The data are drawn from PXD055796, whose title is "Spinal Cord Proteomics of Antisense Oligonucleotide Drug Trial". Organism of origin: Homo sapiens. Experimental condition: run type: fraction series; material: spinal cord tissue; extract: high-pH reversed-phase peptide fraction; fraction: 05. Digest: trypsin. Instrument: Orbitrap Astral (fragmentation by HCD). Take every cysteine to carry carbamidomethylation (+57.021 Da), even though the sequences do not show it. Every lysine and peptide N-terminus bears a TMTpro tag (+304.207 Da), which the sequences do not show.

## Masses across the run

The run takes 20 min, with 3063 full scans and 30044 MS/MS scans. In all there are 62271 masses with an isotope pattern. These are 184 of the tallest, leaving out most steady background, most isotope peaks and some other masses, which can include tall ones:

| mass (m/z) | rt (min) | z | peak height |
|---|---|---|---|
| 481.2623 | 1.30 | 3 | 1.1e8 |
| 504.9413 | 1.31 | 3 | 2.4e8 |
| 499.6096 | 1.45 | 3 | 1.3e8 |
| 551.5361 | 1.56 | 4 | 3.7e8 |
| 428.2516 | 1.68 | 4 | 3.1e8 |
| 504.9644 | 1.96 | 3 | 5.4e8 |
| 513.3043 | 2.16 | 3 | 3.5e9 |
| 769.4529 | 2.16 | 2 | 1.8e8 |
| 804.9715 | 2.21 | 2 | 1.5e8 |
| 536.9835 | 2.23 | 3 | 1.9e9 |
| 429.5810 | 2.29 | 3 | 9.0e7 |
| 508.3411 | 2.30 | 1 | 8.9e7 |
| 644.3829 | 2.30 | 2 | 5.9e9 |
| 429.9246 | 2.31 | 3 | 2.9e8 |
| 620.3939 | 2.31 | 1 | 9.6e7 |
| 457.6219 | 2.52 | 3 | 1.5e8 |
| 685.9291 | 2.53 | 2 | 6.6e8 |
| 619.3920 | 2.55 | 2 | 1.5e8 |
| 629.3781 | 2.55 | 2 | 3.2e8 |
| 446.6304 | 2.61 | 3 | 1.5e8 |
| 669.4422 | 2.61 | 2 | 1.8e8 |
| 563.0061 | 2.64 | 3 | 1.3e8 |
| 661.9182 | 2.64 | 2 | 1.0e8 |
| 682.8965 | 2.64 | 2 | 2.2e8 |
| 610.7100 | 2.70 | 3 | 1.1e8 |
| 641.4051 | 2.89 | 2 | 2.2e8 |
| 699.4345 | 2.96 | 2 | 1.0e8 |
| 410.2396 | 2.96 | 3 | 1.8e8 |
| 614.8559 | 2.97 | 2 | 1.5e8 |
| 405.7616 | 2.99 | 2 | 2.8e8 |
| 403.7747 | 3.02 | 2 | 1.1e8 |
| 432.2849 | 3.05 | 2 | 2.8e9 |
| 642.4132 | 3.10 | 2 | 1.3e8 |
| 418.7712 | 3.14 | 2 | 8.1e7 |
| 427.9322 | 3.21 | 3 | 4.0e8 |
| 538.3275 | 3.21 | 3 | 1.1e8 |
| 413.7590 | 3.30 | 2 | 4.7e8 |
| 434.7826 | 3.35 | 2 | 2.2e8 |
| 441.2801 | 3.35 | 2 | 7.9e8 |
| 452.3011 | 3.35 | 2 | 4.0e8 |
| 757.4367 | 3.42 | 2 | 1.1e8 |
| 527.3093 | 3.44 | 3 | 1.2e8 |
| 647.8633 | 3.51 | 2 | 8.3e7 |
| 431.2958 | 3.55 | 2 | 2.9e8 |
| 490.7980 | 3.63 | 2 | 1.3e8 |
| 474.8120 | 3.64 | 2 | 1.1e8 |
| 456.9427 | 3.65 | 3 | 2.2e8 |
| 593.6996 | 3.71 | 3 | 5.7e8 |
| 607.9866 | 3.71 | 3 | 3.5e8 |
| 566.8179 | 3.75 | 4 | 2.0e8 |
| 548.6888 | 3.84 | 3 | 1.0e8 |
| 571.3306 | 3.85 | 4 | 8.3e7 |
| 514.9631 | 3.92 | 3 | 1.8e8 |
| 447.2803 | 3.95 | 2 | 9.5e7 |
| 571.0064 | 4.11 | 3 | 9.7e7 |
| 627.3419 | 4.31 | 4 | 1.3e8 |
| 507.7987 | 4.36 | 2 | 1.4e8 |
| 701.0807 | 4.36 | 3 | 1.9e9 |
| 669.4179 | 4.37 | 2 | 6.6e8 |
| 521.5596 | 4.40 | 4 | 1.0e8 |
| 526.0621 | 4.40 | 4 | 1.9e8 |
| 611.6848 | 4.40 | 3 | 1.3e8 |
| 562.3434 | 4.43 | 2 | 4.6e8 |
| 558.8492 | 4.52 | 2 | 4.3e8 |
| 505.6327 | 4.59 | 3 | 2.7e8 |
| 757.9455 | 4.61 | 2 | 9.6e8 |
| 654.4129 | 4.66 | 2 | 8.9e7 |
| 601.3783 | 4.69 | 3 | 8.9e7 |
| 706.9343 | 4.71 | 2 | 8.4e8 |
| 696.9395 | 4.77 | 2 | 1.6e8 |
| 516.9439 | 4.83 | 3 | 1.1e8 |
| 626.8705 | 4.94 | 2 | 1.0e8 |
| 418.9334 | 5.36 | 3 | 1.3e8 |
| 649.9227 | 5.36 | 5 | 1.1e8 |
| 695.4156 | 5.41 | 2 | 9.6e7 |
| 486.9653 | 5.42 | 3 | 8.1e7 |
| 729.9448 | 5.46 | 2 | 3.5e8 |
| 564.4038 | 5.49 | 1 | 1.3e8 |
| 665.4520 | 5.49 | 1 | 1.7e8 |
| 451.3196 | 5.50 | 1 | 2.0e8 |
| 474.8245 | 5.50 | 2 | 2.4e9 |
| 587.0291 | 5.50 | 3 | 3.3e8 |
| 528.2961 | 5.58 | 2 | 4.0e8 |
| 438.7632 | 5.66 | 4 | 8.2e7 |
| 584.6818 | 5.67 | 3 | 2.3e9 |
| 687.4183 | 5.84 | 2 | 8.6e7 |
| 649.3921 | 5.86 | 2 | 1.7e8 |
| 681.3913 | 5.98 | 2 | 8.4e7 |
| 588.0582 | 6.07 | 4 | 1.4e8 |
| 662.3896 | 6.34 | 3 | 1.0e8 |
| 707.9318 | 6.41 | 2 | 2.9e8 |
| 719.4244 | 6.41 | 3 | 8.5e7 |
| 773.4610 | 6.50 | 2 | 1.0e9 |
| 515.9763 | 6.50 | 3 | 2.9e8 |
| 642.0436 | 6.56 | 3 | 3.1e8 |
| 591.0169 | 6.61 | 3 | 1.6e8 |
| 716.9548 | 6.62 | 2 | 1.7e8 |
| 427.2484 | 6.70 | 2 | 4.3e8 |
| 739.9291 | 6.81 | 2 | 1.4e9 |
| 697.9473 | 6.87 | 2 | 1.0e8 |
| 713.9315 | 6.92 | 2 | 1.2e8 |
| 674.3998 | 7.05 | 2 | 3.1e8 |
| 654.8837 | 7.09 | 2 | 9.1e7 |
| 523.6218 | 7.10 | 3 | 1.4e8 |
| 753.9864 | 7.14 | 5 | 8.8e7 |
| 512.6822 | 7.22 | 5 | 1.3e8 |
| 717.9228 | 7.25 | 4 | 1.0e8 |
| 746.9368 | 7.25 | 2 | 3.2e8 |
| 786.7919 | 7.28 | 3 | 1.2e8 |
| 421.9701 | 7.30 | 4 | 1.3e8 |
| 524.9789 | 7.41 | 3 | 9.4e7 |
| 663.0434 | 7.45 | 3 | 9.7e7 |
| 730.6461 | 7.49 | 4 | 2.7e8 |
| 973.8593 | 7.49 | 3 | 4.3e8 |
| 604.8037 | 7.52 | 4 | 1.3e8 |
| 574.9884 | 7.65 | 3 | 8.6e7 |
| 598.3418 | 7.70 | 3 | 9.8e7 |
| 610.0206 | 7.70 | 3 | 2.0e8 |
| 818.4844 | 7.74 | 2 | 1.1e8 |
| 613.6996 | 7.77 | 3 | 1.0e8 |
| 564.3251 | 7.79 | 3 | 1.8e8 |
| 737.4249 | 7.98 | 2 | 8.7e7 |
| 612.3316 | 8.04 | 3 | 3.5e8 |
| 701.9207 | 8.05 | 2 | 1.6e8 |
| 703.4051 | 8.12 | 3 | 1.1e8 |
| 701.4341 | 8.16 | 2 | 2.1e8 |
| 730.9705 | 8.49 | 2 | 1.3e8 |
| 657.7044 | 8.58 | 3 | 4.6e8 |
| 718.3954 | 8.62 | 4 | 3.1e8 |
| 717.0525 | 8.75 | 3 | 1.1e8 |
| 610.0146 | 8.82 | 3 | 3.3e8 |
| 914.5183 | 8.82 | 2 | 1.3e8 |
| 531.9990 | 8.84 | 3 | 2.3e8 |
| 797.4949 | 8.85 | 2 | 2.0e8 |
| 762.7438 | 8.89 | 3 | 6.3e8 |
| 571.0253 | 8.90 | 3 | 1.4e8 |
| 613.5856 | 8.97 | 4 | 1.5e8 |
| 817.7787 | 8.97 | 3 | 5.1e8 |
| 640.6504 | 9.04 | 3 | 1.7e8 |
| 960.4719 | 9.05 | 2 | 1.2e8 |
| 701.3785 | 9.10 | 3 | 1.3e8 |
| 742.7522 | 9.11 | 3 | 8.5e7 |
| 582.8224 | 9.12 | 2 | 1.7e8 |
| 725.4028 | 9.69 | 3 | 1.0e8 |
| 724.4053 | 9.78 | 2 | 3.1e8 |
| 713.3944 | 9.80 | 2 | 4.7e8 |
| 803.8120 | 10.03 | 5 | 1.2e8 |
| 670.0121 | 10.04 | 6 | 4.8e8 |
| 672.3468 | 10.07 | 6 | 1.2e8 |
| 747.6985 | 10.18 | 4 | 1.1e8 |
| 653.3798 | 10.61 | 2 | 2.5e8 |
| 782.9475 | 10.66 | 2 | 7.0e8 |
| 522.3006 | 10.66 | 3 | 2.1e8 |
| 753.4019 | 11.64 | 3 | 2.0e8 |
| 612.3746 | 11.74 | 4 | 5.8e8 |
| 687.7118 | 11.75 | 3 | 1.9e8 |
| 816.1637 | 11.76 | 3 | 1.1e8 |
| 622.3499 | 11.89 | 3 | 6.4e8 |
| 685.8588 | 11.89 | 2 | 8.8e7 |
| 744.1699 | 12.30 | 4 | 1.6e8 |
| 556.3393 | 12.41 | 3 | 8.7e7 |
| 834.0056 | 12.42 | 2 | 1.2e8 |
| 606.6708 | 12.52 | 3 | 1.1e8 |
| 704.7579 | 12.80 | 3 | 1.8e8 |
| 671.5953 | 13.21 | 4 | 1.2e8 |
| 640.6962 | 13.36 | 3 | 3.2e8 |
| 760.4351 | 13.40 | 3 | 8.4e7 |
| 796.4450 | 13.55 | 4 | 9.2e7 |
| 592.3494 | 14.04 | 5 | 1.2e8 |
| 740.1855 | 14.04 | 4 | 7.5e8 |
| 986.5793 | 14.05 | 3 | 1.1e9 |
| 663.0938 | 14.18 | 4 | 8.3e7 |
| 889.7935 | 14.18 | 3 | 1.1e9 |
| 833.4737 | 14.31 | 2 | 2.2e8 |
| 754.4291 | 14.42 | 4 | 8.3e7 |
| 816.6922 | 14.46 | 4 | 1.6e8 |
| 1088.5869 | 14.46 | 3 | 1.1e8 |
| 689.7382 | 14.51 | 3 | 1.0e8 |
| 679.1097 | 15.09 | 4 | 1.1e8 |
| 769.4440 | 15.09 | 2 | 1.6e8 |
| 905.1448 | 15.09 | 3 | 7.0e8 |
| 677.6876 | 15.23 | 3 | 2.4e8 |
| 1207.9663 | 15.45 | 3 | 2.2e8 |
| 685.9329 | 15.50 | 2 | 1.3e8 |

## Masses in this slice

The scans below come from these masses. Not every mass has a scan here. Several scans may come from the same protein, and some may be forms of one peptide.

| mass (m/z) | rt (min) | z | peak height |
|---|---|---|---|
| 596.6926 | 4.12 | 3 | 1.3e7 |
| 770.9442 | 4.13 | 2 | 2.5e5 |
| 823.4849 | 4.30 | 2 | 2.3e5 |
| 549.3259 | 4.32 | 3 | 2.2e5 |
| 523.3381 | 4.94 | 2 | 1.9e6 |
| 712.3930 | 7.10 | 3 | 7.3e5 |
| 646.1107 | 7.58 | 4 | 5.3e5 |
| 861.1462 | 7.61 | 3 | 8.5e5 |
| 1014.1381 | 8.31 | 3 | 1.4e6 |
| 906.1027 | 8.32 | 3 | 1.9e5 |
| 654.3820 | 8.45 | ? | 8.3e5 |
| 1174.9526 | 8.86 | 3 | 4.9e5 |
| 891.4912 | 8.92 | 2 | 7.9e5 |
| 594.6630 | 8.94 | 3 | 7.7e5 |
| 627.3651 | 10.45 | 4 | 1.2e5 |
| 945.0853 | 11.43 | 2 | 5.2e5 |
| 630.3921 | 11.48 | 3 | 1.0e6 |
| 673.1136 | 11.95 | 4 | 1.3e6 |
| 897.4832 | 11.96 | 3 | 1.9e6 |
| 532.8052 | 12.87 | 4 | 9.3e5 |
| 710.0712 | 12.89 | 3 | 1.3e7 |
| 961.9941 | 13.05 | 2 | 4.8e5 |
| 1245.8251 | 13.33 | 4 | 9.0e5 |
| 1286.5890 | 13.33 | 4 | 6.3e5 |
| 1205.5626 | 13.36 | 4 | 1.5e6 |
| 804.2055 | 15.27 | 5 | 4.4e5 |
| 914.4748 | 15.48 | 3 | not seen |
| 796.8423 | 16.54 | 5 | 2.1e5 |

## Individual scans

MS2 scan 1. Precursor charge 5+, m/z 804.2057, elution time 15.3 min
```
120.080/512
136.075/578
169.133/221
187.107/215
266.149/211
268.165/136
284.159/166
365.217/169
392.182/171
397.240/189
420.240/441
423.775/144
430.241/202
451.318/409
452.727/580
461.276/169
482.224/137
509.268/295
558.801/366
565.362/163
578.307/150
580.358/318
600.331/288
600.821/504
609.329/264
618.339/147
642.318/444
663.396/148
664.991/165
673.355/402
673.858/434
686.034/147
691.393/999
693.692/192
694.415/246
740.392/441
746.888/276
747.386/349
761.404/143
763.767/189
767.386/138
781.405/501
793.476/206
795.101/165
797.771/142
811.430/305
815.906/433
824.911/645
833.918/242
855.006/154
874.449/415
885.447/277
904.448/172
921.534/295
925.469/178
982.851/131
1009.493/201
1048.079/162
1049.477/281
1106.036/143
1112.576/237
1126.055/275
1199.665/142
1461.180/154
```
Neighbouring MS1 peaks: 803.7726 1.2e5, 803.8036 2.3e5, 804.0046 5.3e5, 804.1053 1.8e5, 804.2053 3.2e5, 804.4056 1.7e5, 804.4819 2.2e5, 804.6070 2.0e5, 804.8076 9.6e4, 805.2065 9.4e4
Candidate: DAFEHIVTQFSSVPVSVVSDSYDIYNACEK as its M+2 isotope
Conf.: probable
Protein: Nicotinamide phosphoribosyltransferase (NAMPT, P43490)
Ions assigned: 120.080: Imm-F; 136.075: Imm-Y; 187.107: internal SV; 266.149: internal SVP-H2O; 284.159: internal SVP; 392.182: internal YDI; 420.240: b1; 451.318: y1; 452.727: b5^2+; 509.268: b6^2+; 558.801: b7^2+; 580.358: y2; 609.329: b8^2+; 673.355: b9^2+; 673.858: b9^2+ iso1; 740.392: y3; 746.888: b10^2+; 747.386: b10^2+ iso1; 767.386: b4; 781.405: b11-H2O^2+; 811.430: y4; 824.911: b12-H2O^2+; 833.918: b12^2+; 874.449: b13-H2O^2+; 904.448: b5; 925.469: y5

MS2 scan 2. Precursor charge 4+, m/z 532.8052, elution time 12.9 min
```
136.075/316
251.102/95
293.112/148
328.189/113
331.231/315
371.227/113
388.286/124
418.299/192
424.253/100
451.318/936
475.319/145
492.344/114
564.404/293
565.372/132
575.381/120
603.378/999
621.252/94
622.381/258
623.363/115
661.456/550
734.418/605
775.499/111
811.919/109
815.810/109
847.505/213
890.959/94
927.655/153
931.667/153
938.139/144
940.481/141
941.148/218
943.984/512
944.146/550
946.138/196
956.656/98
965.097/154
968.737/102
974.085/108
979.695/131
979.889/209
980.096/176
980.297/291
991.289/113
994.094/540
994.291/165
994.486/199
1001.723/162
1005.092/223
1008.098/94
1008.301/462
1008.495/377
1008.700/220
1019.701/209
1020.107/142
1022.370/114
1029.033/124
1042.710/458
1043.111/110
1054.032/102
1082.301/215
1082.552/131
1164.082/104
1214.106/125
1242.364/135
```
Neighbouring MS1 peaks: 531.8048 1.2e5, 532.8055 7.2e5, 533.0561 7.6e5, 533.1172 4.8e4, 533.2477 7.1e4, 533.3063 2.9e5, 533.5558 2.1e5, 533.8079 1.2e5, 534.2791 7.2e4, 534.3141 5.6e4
Candidate: LGQMIVDYENPLK
Conf.: secure
Protein: Nck-associated protein 1 (NCKAP1, Q9Y2A7)
Ions assigned: 136.075: Imm-Y; 328.189: internal IVD; 331.231: y3^2+; 418.299: b1; 451.318: y1; 475.319: b2; 564.404: y2; 575.381: a3; 603.378: b3; 661.456: y3; 734.418: b4; 775.499: y4; 847.505: b5

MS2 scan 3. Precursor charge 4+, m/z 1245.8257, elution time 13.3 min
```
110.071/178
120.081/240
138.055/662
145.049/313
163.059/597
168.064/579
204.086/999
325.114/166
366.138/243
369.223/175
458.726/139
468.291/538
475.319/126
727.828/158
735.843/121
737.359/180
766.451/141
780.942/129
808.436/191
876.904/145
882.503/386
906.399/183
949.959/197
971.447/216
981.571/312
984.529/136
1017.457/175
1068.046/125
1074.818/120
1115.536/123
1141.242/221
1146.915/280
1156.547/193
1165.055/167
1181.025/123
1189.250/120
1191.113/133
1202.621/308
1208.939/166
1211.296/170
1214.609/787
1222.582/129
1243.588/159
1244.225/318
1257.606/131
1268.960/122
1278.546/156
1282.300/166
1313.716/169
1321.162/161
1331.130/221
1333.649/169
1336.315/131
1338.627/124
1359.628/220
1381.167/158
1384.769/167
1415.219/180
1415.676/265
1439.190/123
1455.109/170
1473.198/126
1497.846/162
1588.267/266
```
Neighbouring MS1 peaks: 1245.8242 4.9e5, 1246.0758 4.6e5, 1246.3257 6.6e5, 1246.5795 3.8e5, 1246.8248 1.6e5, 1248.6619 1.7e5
Candidate: AVYQCN[+1540.5285]TSNEHGYLLANAFVSVLDVPPR as its M+1 isotope
Conf.: probable
Protein: Neurofascin (NFASC, O94856)
Ions assigned: 110.071: Imm-H; 120.081: Imm-F; 138.055: oxonium HexNAc fragment; 168.064: oxonium HexNAc-2H2O; 204.086: oxonium HexNAc; 366.138: oxonium HexHexNAc; 369.223: y3; 468.291: y4; 475.319: b2; 766.451: b4; 882.503: y8; 906.399: b13-NH3^2+; 971.447: b14^2+; 981.571: y9; 984.529: y18^2+; 1146.915: Y0^3+; 1191.113: y22-H2O^2+; 1214.609: Y1^3+; 1282.300: Y2^3+; 1313.716: y12; 1336.315: Y3^3+; 1384.769: y13; 1497.846: y14

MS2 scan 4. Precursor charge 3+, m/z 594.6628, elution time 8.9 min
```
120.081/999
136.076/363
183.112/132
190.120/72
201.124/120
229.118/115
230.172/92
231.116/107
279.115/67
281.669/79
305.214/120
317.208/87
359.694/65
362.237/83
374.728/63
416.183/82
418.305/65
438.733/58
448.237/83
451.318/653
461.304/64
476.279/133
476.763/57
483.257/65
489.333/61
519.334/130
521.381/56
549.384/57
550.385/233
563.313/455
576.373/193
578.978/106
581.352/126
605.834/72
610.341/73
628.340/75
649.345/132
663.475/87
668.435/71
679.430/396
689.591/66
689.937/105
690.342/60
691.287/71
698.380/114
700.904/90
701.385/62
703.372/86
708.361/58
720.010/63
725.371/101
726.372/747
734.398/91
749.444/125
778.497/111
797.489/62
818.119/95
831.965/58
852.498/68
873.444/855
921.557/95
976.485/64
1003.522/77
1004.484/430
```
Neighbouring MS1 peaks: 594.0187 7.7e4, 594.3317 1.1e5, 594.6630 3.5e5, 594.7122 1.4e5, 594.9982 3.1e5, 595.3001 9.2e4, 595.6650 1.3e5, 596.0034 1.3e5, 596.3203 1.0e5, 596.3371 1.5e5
Candidate: GNSYFMVEVK
Conf.: secure
Protein: Beta-Ala-His dipeptidase (CNDP1, Q96KN2)
Ions assigned: 120.081: Imm-F; 136.076: Imm-Y; 201.124: internal VE-CO; 229.118: internal VE; 231.116: internal MV; 279.115: internal FM; 305.214: whole tag; 362.237: b1; 451.318: y1; 476.279: b2; 550.385: y2; 563.313: b3; 610.341: y7^2+; 679.430: y3; 698.380: a4; 708.361: b4-H2O; 726.372: b4; 778.497: y4; 873.444: b5; 976.485: a6; 1004.484: b6

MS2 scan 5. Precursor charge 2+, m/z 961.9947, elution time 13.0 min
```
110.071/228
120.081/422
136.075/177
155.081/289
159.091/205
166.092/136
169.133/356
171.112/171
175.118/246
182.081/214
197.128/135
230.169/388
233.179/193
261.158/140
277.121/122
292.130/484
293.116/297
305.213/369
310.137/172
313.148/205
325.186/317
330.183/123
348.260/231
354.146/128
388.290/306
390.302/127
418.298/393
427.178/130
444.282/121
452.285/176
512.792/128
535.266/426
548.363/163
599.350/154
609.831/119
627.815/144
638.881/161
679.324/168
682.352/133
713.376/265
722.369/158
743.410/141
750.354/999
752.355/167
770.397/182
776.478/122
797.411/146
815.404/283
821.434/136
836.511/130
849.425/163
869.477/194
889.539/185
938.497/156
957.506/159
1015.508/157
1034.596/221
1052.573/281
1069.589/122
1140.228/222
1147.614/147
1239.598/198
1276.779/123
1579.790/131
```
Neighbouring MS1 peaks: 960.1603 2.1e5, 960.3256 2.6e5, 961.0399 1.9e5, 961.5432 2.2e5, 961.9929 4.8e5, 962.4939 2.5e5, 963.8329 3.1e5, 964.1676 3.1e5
Candidate: ASYSGVSLFSNPVQY
Conf.: favoured
Protein: Decorin (DCN, P07585), if the peptide is right
Ions assigned: 120.081: Imm-F; 136.075: Imm-Y; 182.081: y1; 292.130: y2-H2O; 293.116: y2-NH3; 305.213: whole tag; 310.137: y2; 348.260: a1; 713.376: b4; 770.397: b5; 869.477: b6; 938.497: b7-H2O; 1069.589: b8

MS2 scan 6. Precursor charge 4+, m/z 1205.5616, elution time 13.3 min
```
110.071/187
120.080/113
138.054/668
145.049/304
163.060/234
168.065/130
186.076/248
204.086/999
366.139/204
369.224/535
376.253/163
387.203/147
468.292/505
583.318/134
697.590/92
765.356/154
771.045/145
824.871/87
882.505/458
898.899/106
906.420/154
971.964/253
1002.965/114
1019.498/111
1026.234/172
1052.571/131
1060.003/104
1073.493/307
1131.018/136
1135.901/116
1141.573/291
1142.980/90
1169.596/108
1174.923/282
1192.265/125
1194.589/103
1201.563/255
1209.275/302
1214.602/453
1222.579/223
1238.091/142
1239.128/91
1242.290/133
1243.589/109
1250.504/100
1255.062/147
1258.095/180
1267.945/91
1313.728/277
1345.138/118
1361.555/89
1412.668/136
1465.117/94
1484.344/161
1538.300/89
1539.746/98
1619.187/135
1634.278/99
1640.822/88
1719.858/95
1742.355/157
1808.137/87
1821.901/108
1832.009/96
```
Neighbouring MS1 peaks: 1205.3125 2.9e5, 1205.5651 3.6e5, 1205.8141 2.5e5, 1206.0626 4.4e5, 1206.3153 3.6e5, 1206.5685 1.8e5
Candidate: AVYQCN[+1378.4757]TSNEHGYLLANAFVSVLDVPPR as its M+2 isotope
Conf.: probable
Protein: Neurofascin (NFASC, O94856)
Ions assigned: 110.071: Imm-H; 120.080: Imm-F; 138.054: oxonium HexNAc fragment; 168.065: oxonium HexNAc-2H2O; 186.076: oxonium HexNAc-H2O; 204.086: oxonium HexNAc; 366.139: oxonium HexHexNAc; 369.224: y3; 376.253: b1; 468.292: y4; 583.318: y5; 824.871: b12-NH3^2+; 882.505: y8; 906.420: b13-NH3^2+; 1019.498: b15-NH3^2+; 1141.573: b7; 1214.602: Y1^3+; 1313.728: y12; 1719.858: Y0^2+

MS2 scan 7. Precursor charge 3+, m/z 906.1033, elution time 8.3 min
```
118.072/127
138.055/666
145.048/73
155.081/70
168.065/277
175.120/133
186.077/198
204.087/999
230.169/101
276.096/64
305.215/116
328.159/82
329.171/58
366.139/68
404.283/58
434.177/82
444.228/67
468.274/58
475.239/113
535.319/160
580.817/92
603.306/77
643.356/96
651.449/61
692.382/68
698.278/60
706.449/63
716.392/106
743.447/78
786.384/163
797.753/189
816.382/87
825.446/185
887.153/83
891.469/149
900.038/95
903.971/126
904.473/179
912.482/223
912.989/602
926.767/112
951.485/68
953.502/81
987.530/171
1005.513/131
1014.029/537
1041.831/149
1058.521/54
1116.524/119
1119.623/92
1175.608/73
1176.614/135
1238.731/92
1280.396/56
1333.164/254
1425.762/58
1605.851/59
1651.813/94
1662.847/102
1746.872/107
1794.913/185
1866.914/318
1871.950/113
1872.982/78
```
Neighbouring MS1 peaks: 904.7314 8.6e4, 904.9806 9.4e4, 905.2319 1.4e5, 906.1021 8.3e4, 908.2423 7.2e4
Candidate: VMN[+892.3172]STAISLQWNR
Conf.: probable
Protein: Neurofascin (NFASC, O94856)
Ions assigned: 138.055: oxonium HexNAc fragment; 168.065: oxonium HexNAc-2H2O; 175.120: y1; 186.077: oxonium HexNAc-H2O; 204.087: oxonium HexNAc; 305.215: whole tag; 366.139: oxonium HexHexNAc; 404.283: b1; 475.239: y3; 535.319: b2; 603.306: y4; 716.392: y5; 786.384: y6-NH3; 891.469: b6-NH3; 912.482: Y0^2+; 987.530: y8; 1014.029: Y1^2+; 1175.608: y10

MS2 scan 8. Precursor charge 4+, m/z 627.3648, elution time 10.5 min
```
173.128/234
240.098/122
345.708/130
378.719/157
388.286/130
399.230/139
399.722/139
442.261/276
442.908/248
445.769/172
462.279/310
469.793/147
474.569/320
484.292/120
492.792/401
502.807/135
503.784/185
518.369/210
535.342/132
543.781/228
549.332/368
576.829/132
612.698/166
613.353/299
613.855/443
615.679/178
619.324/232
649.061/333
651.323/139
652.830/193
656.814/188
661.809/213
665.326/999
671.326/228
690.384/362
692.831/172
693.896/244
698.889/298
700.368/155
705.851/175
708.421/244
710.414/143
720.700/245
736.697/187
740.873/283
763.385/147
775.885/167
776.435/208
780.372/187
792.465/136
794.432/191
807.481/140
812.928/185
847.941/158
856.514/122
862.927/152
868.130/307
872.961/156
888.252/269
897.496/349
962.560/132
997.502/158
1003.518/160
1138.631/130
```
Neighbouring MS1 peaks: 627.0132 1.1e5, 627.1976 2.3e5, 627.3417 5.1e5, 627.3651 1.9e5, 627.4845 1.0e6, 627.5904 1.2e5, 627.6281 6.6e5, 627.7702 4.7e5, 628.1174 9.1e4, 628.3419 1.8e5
Candidate: LHTLSQIETSIATVQEK
Conf.: probable
Protein: Serine/threonine-protein kinase SMG1 (SMG1, Q96Q15)
Ions assigned: 345.708: y3-H2O^2+; 445.769: y5-H2O^2+; 492.792: b6^2+; 549.332: b7^2+; 613.855: b8^2+; 698.889: b10-H2O^2+; 708.421: y3; 807.481: y4; 856.514: b5

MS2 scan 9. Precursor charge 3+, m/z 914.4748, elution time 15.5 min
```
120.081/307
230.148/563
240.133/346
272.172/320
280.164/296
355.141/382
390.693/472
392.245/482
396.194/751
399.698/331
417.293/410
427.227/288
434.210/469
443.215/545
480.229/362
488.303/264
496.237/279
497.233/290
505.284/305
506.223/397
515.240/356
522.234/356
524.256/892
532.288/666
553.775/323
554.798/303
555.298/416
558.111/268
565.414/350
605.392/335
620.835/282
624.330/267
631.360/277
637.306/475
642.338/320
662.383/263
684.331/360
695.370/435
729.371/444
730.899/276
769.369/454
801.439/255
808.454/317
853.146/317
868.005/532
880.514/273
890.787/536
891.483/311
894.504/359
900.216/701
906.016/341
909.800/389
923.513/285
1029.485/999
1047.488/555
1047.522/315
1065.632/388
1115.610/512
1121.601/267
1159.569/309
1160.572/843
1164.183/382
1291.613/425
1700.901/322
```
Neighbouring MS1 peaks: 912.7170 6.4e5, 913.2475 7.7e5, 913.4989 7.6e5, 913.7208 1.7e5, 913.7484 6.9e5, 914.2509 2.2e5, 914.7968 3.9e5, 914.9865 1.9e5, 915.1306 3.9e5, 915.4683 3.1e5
Candidate: unidentified

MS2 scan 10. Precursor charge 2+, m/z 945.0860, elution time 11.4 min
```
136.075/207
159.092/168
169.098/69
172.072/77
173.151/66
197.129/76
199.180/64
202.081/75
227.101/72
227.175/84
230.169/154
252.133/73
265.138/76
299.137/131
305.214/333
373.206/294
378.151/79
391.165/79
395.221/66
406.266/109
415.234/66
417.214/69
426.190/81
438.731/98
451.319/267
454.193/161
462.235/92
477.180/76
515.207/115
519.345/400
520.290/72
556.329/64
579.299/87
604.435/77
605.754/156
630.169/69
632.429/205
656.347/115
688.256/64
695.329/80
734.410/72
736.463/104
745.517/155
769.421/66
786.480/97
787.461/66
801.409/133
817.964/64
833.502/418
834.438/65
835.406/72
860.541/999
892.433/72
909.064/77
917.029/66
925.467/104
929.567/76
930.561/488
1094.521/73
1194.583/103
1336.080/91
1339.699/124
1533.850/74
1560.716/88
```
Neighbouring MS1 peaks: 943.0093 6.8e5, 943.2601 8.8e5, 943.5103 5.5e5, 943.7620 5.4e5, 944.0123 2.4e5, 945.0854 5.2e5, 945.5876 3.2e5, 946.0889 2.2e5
Candidate: TLILDVPPGVEK
Conf.: secure
Protein: Receptor-type tyrosine-protein phosphatase C (PTPRC, P08575)
Ions assigned: 252.133: internal PPG; 305.214: whole tag; 406.266: b1; 451.319: y1; 519.345: b2; 604.435: a3; 632.429: b3; 736.463: y4; 745.517: b4; 833.502: y5; 860.541: b5; 930.561: y6

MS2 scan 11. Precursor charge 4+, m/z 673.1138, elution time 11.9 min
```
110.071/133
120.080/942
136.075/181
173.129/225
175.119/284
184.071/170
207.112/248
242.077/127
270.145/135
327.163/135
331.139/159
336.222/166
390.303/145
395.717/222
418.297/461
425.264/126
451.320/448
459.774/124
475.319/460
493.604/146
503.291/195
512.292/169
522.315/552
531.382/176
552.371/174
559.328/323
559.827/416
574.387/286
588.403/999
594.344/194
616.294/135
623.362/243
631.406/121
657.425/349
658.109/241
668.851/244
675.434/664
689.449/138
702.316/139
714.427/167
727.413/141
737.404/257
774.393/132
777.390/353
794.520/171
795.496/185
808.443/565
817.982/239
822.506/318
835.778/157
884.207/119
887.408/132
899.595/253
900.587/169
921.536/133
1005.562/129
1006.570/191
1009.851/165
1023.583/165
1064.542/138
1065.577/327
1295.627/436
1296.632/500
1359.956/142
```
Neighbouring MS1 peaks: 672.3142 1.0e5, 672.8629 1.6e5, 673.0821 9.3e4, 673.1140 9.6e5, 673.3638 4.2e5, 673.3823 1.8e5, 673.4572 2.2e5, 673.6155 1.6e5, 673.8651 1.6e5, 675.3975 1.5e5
Candidate: LGLSFNSISAVDN[+0.9840]GSLANTPHLR as its M+1 isotope
Conf.: probable
Protein: Decorin (DCN, P07585)
Ions assigned: 110.071: Imm-H; 120.080: Imm-F; 175.119: y1; 390.303: a1; 395.717: y7-H2O^2+; 418.297: b1; 425.264: y3; 475.319: b2; 522.315: y4; 588.403: b3; 623.362: y5; 657.425: b4-H2O; 675.434: b4; 737.404: y6; 808.443: y7; 822.506: b5; 921.536: y8; 1005.562: b7-H2O; 1006.570: b7-H2O iso1; 1023.583: b7; 1065.577: y10; 1295.627: y12; 1296.632: y12 iso1

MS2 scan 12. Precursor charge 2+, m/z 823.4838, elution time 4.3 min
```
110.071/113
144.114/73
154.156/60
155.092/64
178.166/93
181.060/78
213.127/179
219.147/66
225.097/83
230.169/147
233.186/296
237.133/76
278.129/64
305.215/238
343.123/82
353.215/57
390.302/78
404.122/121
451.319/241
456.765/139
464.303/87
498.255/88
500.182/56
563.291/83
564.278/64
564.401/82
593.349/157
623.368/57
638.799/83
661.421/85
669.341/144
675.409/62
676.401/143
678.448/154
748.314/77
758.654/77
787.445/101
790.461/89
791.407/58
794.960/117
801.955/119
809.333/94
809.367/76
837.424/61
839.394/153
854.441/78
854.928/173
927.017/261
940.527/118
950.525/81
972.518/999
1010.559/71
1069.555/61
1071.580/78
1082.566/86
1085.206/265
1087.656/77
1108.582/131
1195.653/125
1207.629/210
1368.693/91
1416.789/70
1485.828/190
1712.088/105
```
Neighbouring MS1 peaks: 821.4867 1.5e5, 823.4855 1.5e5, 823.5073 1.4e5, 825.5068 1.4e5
Candidate: STSSTSLNLK
Conf.: probable
Protein: Serine/threonine-protein kinase SMG1 (SMG1, Q96Q15)
Ions assigned: 305.215: whole tag; 451.319: y1; 564.401: y2; 661.421: y3-NH3; 678.448: y3; 837.424: b6-H2O; 1082.566: b8; 1195.653: b9

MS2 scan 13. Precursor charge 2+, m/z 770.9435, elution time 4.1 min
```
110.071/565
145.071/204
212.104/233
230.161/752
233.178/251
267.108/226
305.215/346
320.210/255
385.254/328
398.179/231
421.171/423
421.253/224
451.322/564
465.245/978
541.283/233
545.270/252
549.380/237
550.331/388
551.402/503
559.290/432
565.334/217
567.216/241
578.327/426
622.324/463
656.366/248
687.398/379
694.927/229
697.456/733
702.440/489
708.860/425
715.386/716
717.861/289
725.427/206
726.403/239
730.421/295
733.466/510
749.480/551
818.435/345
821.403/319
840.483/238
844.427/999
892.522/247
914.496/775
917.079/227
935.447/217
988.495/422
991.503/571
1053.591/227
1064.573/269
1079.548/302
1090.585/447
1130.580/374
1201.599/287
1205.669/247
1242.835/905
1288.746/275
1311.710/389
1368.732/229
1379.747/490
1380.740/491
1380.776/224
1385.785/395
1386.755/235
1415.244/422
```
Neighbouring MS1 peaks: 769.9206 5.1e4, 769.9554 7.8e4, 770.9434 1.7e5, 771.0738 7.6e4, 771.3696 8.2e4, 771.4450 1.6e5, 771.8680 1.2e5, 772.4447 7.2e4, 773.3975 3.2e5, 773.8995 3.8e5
Candidate: CLHEFVK
Conf.: probable
Protein: Endophilin-B2 (SH3GLB2, Q9NR46)
Ions assigned: 110.071: Imm-H; 305.215: whole tag; 451.322: y1; 465.245: b1; 550.331: a2; 578.327: b2; 687.398: a3; 697.456: y3; 715.386: b3; 844.427: b4; 991.503: b5; 1090.585: b6

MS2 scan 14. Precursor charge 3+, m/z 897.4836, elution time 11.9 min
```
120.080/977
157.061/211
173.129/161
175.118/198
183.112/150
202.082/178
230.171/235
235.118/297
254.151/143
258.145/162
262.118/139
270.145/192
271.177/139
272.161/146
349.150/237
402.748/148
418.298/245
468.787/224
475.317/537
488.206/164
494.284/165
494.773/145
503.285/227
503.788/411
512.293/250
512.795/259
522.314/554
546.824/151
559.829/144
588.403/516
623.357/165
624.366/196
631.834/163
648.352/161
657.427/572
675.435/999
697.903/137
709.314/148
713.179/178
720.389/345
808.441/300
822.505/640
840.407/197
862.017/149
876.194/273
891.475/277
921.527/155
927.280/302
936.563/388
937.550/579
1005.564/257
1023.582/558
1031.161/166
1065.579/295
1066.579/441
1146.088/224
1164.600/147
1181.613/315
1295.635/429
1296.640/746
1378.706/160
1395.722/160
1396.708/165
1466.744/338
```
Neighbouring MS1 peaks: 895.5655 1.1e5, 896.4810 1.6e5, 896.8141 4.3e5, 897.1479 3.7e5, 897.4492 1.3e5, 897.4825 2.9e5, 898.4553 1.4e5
Candidate: LGLSFNSISAVDN[+0.9840]GSLANTPHLR as its M+2 isotope
Conf.: probable
Protein: Decorin (DCN, P07585)
Ions assigned: 120.080: Imm-F; 175.118: y1; 202.082: internal NS; 235.118: internal PH; 254.151: internal ISA-H2O; 258.145: internal GLS; 262.118: internal FN; 271.177: y2-NH3; 272.161: internal ISA; 349.150: internal SFN; 418.298: b1; 475.317: b2; 522.314: y4; 588.403: b3; 623.357: y5; 624.366: y5 iso1; 657.427: b4-H2O; 675.435: b4; 808.441: y7; 822.505: b5; 921.527: y8; 1005.564: b7-H2O; 1023.582: b7; 1065.579: y10; 1066.579: y10 iso1; 1295.635: y12; 1296.640: y12 iso1

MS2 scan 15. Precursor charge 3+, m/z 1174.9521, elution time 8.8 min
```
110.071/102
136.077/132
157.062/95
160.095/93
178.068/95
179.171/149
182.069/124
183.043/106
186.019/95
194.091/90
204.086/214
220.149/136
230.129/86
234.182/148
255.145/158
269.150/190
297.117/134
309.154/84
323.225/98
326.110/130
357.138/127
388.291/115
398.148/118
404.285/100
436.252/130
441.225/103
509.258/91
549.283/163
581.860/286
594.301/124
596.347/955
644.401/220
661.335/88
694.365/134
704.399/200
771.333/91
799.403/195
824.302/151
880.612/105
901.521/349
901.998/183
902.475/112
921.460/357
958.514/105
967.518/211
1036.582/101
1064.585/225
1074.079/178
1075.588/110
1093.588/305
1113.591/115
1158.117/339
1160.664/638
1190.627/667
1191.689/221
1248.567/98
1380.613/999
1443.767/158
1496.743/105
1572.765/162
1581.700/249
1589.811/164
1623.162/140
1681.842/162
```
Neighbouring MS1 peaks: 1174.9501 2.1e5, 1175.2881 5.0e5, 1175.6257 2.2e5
Candidate: AN[+0.9840]GNPKPTVQWMVNGEPLQSAPPNPNR
Conf.: uncertain
Also possible: ANGN[+0.9840]PKPTVQWMVNGEPLQSAPPNPNR [outside chance]
The fragments leave the site open.
Protein: Neurofascin (NFASC, O94856), if the peptide is right
Ions assigned (top candidate): 309.154: internal PPN; 596.347: b6^2+; 644.401: internal NPK; 694.365: y6; 901.998: b11^2+; 958.514: b12-H2O^2+; 967.518: b12^2+; 1074.079: b14^2+; 1093.588: y10; 1158.117: b16-H2O^2+; 1190.627: y11; 1191.689: b6; 1572.765: y15-NH3; 1589.811: y15

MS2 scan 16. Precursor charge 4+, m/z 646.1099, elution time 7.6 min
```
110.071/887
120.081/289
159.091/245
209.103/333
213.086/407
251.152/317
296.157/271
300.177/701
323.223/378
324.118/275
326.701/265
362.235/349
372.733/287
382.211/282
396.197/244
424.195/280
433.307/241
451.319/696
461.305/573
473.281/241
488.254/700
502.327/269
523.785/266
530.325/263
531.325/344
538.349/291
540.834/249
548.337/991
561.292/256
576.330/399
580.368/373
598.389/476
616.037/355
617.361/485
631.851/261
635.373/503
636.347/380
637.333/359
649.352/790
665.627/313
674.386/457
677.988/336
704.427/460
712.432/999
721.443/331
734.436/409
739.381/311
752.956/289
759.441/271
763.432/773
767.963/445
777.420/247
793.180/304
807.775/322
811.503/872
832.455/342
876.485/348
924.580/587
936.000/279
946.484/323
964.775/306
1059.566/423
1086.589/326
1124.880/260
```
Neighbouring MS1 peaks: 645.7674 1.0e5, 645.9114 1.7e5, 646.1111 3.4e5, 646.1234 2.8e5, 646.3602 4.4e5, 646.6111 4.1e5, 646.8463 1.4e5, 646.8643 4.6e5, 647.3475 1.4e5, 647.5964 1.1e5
Candidate: GVSSQETAGIGASAHLVNFK
Conf.: secure
Protein: Nicotinamide phosphoribosyltransferase (NAMPT, P43490)
Ions assigned: 110.071: Imm-H; 120.081: Imm-F; 362.235: b1; 433.307: a2; 451.319: y1; 461.305: b2; 530.325: b3-H2O; 531.325: y6^2+; 548.337: b3; 598.389: y2; 617.361: b4-H2O; 635.373: b4; 674.386: y10^2+; 712.432: y3; 759.441: y12^2+; 763.432: b5; 811.503: y4; 924.580: y5

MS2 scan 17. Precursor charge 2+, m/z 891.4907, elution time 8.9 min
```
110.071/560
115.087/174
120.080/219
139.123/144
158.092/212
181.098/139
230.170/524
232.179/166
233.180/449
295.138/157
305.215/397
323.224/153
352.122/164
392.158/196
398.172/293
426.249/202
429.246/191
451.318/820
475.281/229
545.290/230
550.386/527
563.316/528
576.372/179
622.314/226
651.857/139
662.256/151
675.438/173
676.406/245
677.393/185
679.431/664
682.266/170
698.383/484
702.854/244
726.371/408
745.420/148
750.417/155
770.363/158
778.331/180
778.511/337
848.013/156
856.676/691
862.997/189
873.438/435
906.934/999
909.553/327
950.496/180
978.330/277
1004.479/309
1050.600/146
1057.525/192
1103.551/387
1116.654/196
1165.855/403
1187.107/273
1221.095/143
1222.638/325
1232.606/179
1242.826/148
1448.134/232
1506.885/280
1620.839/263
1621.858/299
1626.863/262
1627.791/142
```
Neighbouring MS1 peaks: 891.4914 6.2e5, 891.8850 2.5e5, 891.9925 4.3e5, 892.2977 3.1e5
Same neutral mass as scan 4, at another charge and at about the same time. Recurring here: that scan's b3, b4, b5, b6, y1, y2, y3 and y4.
Candidate: GNSYFMVEVK
Conf.: secure
Protein: Beta-Ala-His dipeptidase (CNDP1, Q96KN2)
Ions assigned: 120.080: Imm-F; 305.215: whole tag; 398.172: internal SYF; 451.318: y1; 545.290: b3-H2O; 550.386: y2; 563.316: b3; 679.431: y3; 698.383: a4; 726.371: b4; 778.511: y4; 873.438: b5; 909.553: y5; 1004.479: b6; 1103.551: b7; 1232.606: b8

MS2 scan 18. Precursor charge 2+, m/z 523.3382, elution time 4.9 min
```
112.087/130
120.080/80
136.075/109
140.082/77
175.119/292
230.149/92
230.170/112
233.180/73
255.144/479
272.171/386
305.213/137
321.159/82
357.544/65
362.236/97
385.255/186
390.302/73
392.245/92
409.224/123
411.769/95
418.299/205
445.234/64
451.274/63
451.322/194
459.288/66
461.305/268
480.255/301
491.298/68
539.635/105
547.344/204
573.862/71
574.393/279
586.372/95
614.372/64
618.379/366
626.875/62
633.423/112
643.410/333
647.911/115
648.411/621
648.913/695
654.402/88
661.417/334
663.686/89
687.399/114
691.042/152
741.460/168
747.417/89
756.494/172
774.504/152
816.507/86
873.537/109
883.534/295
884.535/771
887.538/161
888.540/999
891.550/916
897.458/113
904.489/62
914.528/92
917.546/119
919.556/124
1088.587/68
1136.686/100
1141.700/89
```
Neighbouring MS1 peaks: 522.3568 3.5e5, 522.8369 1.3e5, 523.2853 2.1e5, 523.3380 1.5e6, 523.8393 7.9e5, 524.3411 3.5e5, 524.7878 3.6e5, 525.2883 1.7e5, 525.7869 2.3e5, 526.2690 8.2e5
Candidate: GVISIPR
Conf.: secure
Protein: Apolipoprotein B-100 (APOB, P04114)
Ions assigned: 112.087: Imm-R-NH3; 175.119: y1; 255.144: y2-NH3; 272.171: y2; 305.213: whole tag; 362.236: b1; 385.255: y3; 461.305: b2; 574.393: b3; 633.423: a4; 643.410: b4-H2O; 661.417: b4; 756.494: b5-H2O; 774.504: b5

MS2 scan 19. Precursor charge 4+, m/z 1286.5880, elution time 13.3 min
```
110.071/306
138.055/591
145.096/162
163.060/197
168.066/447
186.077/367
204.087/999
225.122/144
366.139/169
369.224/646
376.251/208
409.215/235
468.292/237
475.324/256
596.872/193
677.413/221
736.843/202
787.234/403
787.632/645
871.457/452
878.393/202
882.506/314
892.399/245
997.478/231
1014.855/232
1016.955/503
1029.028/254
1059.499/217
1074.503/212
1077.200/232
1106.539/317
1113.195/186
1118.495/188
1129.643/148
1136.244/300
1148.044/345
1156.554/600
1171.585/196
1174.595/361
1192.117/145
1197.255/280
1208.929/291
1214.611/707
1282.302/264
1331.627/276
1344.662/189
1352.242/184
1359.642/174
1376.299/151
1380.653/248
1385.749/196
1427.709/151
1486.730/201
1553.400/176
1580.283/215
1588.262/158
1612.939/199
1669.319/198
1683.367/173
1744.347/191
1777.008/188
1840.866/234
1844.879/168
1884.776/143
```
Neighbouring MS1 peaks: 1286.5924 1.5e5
Candidate: unassigned

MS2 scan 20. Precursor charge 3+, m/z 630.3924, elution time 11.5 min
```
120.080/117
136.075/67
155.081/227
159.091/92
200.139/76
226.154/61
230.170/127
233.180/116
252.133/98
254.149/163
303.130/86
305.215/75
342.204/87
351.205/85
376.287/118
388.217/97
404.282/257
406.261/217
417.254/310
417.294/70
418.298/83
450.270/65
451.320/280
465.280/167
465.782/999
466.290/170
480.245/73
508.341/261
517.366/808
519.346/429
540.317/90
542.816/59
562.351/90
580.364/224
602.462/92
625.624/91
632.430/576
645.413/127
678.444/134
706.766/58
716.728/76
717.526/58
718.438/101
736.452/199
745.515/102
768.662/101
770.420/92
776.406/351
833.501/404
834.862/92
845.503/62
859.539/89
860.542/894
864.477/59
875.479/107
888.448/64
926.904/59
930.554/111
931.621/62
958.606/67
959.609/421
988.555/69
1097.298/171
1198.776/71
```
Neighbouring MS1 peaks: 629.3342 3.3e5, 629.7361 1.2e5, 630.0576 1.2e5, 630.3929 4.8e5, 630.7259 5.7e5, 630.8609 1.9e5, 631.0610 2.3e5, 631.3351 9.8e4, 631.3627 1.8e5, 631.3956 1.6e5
The same neutral mass as scan 10, at another charge and at about the same time. Recurring here: that scan's b2, b3, b4, b5, y1, y4, y5 and y6.
Candidate: TLILDVPPGVEK
Conf.: secure
Protein: Receptor-type tyrosine-protein phosphatase C (PTPRC, P08575)
Ions assigned: 155.081: internal PG; 252.133: internal PPG; 254.149: internal PGV; 305.215: whole tag; 342.204: internal ILD; 351.205: internal VPPG; 406.261: b1; 417.254: y5^2+; 451.320: y1; 465.782: y6^2+; 480.245: internal PPGVE; 519.346: b2; 562.351: y2-H2O; 580.364: y2; 632.430: b3; 718.438: y4-H2O; 736.452: y4; 745.515: b4; 833.501: y5; 860.542: b5; 930.554: y6; 959.609: b6

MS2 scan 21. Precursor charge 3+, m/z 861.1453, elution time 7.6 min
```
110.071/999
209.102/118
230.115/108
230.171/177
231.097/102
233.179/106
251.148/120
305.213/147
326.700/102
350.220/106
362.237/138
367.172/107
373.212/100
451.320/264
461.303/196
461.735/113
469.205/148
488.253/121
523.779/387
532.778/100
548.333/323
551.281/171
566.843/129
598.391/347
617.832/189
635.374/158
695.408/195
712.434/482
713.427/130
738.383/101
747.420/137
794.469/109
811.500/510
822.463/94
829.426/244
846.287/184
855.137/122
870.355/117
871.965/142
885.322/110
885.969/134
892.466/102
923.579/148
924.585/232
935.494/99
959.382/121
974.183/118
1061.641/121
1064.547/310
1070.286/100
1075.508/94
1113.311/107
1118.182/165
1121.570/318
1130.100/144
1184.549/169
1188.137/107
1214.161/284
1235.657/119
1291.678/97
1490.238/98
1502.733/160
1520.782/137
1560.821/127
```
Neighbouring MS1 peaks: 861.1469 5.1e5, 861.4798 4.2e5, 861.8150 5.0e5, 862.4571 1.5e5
The same neutral mass as scan 16, at another charge and at about the same time. Shared peaks include scan 16's b2, b3, b4, y1, y2, y3, y4 and y5.
Candidate: GVSSQETAGIGASAHLVNFK
Conf.: secure
Protein: Nicotinamide phosphoribosyltransferase (NAMPT, P43490)
Ions assigned: 110.071: Imm-H; 209.102: internal AH; 230.115: internal TAG; 231.097: internal ET; 251.148: internal HL; 305.213: whole tag; 350.220: internal HLV; 362.237: b1; 367.172: internal ASAH; 451.320: y1; 461.303: b2; 548.333: b3; 566.843: y7^2+; 598.391: y2; 635.374: b4; 695.408: y3-NH3; 712.434: y3; 794.469: y4-NH3; 811.500: y4; 829.426: b15^2+; 855.137: parent-H2O^3+; 885.969: b16^2+; 892.466: b6; 924.585: y5; 935.494: b17^2+; 1061.641: y6; 1064.547: b8; 1121.570: b9; 1291.678: b11; 1520.782: b14

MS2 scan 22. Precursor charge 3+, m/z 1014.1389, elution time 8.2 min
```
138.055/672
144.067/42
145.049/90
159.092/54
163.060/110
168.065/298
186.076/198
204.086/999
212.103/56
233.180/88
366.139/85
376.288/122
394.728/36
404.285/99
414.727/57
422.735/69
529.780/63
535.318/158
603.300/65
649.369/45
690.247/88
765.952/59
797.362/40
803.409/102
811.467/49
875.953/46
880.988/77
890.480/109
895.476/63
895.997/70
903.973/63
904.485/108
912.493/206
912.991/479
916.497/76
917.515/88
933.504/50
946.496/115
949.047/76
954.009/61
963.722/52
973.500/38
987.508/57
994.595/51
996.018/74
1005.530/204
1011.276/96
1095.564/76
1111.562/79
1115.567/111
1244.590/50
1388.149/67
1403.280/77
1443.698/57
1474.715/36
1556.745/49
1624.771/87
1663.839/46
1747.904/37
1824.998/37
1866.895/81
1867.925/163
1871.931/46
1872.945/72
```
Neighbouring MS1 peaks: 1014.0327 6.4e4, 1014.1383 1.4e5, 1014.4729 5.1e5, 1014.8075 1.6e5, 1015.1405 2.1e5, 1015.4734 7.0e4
Candidate: VMN[+1216.4229]STAISLQWNR
Conf.: probable
Protein: Neurofascin (NFASC, O94856)
Ions assigned: 138.055: oxonium HexNAc fragment; 144.067: oxonium HexNAc fragment; 159.092: Imm-W; 168.065: oxonium HexNAc-2H2O; 186.076: oxonium HexNAc-H2O; 204.086: oxonium HexNAc; 366.139: oxonium HexHexNAc; 376.288: a1; 404.285: b1; 535.318: b2; 603.300: y4; 649.369: b3; 803.409: y6; 890.480: b6-H2O; 912.493: Y0^2+; 916.497: y7; 1115.567: Y2^2+

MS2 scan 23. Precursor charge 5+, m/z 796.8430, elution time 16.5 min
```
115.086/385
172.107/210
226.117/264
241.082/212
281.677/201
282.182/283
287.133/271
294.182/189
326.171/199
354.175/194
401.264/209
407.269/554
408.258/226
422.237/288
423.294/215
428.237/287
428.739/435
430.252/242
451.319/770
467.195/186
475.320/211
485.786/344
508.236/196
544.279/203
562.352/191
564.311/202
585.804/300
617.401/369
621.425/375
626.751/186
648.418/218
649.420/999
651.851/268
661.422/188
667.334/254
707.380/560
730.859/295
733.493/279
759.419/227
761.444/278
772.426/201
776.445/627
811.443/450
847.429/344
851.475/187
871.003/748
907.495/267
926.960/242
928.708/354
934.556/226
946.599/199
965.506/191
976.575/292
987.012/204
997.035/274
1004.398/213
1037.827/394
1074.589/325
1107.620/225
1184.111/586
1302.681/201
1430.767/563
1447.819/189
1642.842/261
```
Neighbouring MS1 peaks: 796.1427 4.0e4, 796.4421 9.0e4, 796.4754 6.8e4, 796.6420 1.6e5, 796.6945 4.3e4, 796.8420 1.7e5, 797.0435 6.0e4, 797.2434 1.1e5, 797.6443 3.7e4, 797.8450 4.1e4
Candidate: VASVDMGPQQLPDGQSLPIPPVILAELGSDPTK as its M+2 isotope
Conf.: probable
Protein: Beta-Ala-His dipeptidase (CNDP1, Q96KN2)
Ions assigned: 294.182: internal PPV; 326.171: internal LPD; 354.175: internal PQQ; 423.294: internal PVIL; 451.319: y1; 475.320: b2; 562.352: b3; 564.311: internal PQQLP; 617.401: internal PIPPVI; 649.420: y3; 661.422: b4; 776.445: b5; 851.475: y5; 871.003: y14^2+; 907.495: b6; 1430.767: b11; 1447.819: y11; 1642.842: b13

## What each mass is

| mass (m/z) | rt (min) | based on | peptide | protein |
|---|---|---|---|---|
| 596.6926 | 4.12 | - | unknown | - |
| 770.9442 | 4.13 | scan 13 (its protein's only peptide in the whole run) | CLHEFVK | SH3GLB2 (rests on one peptide) |
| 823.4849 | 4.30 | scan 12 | STSSTSLNLK | SMG1 |
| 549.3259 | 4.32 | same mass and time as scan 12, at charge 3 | STSSTSLNLK | SMG1 |
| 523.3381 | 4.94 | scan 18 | GVISIPR | APOB |
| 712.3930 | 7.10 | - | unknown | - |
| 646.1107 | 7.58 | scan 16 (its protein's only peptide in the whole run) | GVSSQETAGIGASAHLVNFK | NAMPT (rests on one peptide) |
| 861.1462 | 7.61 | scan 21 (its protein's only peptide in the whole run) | GVSSQETAGIGASAHLVNFK | NAMPT (rests on one peptide) |
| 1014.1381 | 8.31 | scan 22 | VMN[+1216.4229]STAISLQWNR | NFASC |
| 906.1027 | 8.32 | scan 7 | VMN[+892.3172]STAISLQWNR | NFASC |
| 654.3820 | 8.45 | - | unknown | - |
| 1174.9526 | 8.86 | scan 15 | AN[+0.9840]GNPKPTVQWMVNGEPLQSAPPNPNR (uncertain) | NFASC, if the peptide is right |
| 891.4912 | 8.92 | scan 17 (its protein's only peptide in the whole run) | GNSYFMVEVK | CNDP1 (rests on one peptide) |
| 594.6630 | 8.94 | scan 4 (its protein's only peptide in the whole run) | GNSYFMVEVK | CNDP1 (rests on one peptide) |
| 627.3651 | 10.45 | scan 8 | LHTLSQIETSIATVQEK | SMG1 |
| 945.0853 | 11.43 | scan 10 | TLILDVPPGVEK | PTPRC |
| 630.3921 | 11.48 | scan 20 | TLILDVPPGVEK | PTPRC |
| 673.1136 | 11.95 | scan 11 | LGLSFNSISAVDN[+0.9840]GSLANTPHLR as its M+1 isotope | DCN |
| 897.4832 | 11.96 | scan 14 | LGLSFNSISAVDN[+0.9840]GSLANTPHLR as its M+2 isotope | DCN |
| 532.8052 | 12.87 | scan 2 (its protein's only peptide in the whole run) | LGQMIVDYENPLK | NCKAP1 (rests on one peptide) |
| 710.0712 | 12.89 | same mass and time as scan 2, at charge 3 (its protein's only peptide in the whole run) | LGQMIVDYENPLK | NCKAP1 (rests on one peptide) |
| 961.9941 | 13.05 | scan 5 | ASYSGVSLFSNPVQY (uncertain) | DCN, if the peptide is right |
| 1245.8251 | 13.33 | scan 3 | AVYQCN[+1540.5285]TSNEHGYLLANAFVSVLDVPPR as its M+1 isotope | NFASC |
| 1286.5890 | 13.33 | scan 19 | unknown | - |
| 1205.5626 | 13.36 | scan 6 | AVYQCN[+1378.4757]TSNEHGYLLANAFVSVLDVPPR as its M+2 isotope | NFASC |
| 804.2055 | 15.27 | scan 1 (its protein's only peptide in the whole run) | DAFEHIVTQFSSVPVSVVSDSYDIYNACEK as its M+2 isotope | NAMPT (rests on one peptide) |
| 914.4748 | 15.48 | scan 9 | unknown | - |
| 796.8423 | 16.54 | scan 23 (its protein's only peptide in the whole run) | VASVDMGPQQLPDGQSLPIPPVILAELGSDPTK as its M+2 isotope | CNDP1 (rests on one peptide) |

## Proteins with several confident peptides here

- Scans 1, 16 and 21: 2 peptides of Nicotinamide phosphoribosyltransferase (NAMPT, P43490). These scans cover residues 197-216 and 260-289 of its 491 residues.
- Scans 3, 6, 7 and 22: 2 peptides of Neurofascin (NFASC, O94856). These scans cover residues 404-431 and 836-848 of its 1347 residues. Scan 15 may belong here too.
- Scans 4, 17 and 23: 2 peptides of Beta-Ala-His dipeptidase (CNDP1, Q96KN2). These scans cover residues 92-124 and 245-254 of its 507 residues.
- Scans 8 and 12: 2 peptides of Serine/threonine-protein kinase SMG1 (SMG1, Q96Q15). These scans cover residues 1216-1225 and 3233-3249 of its 3661 residues.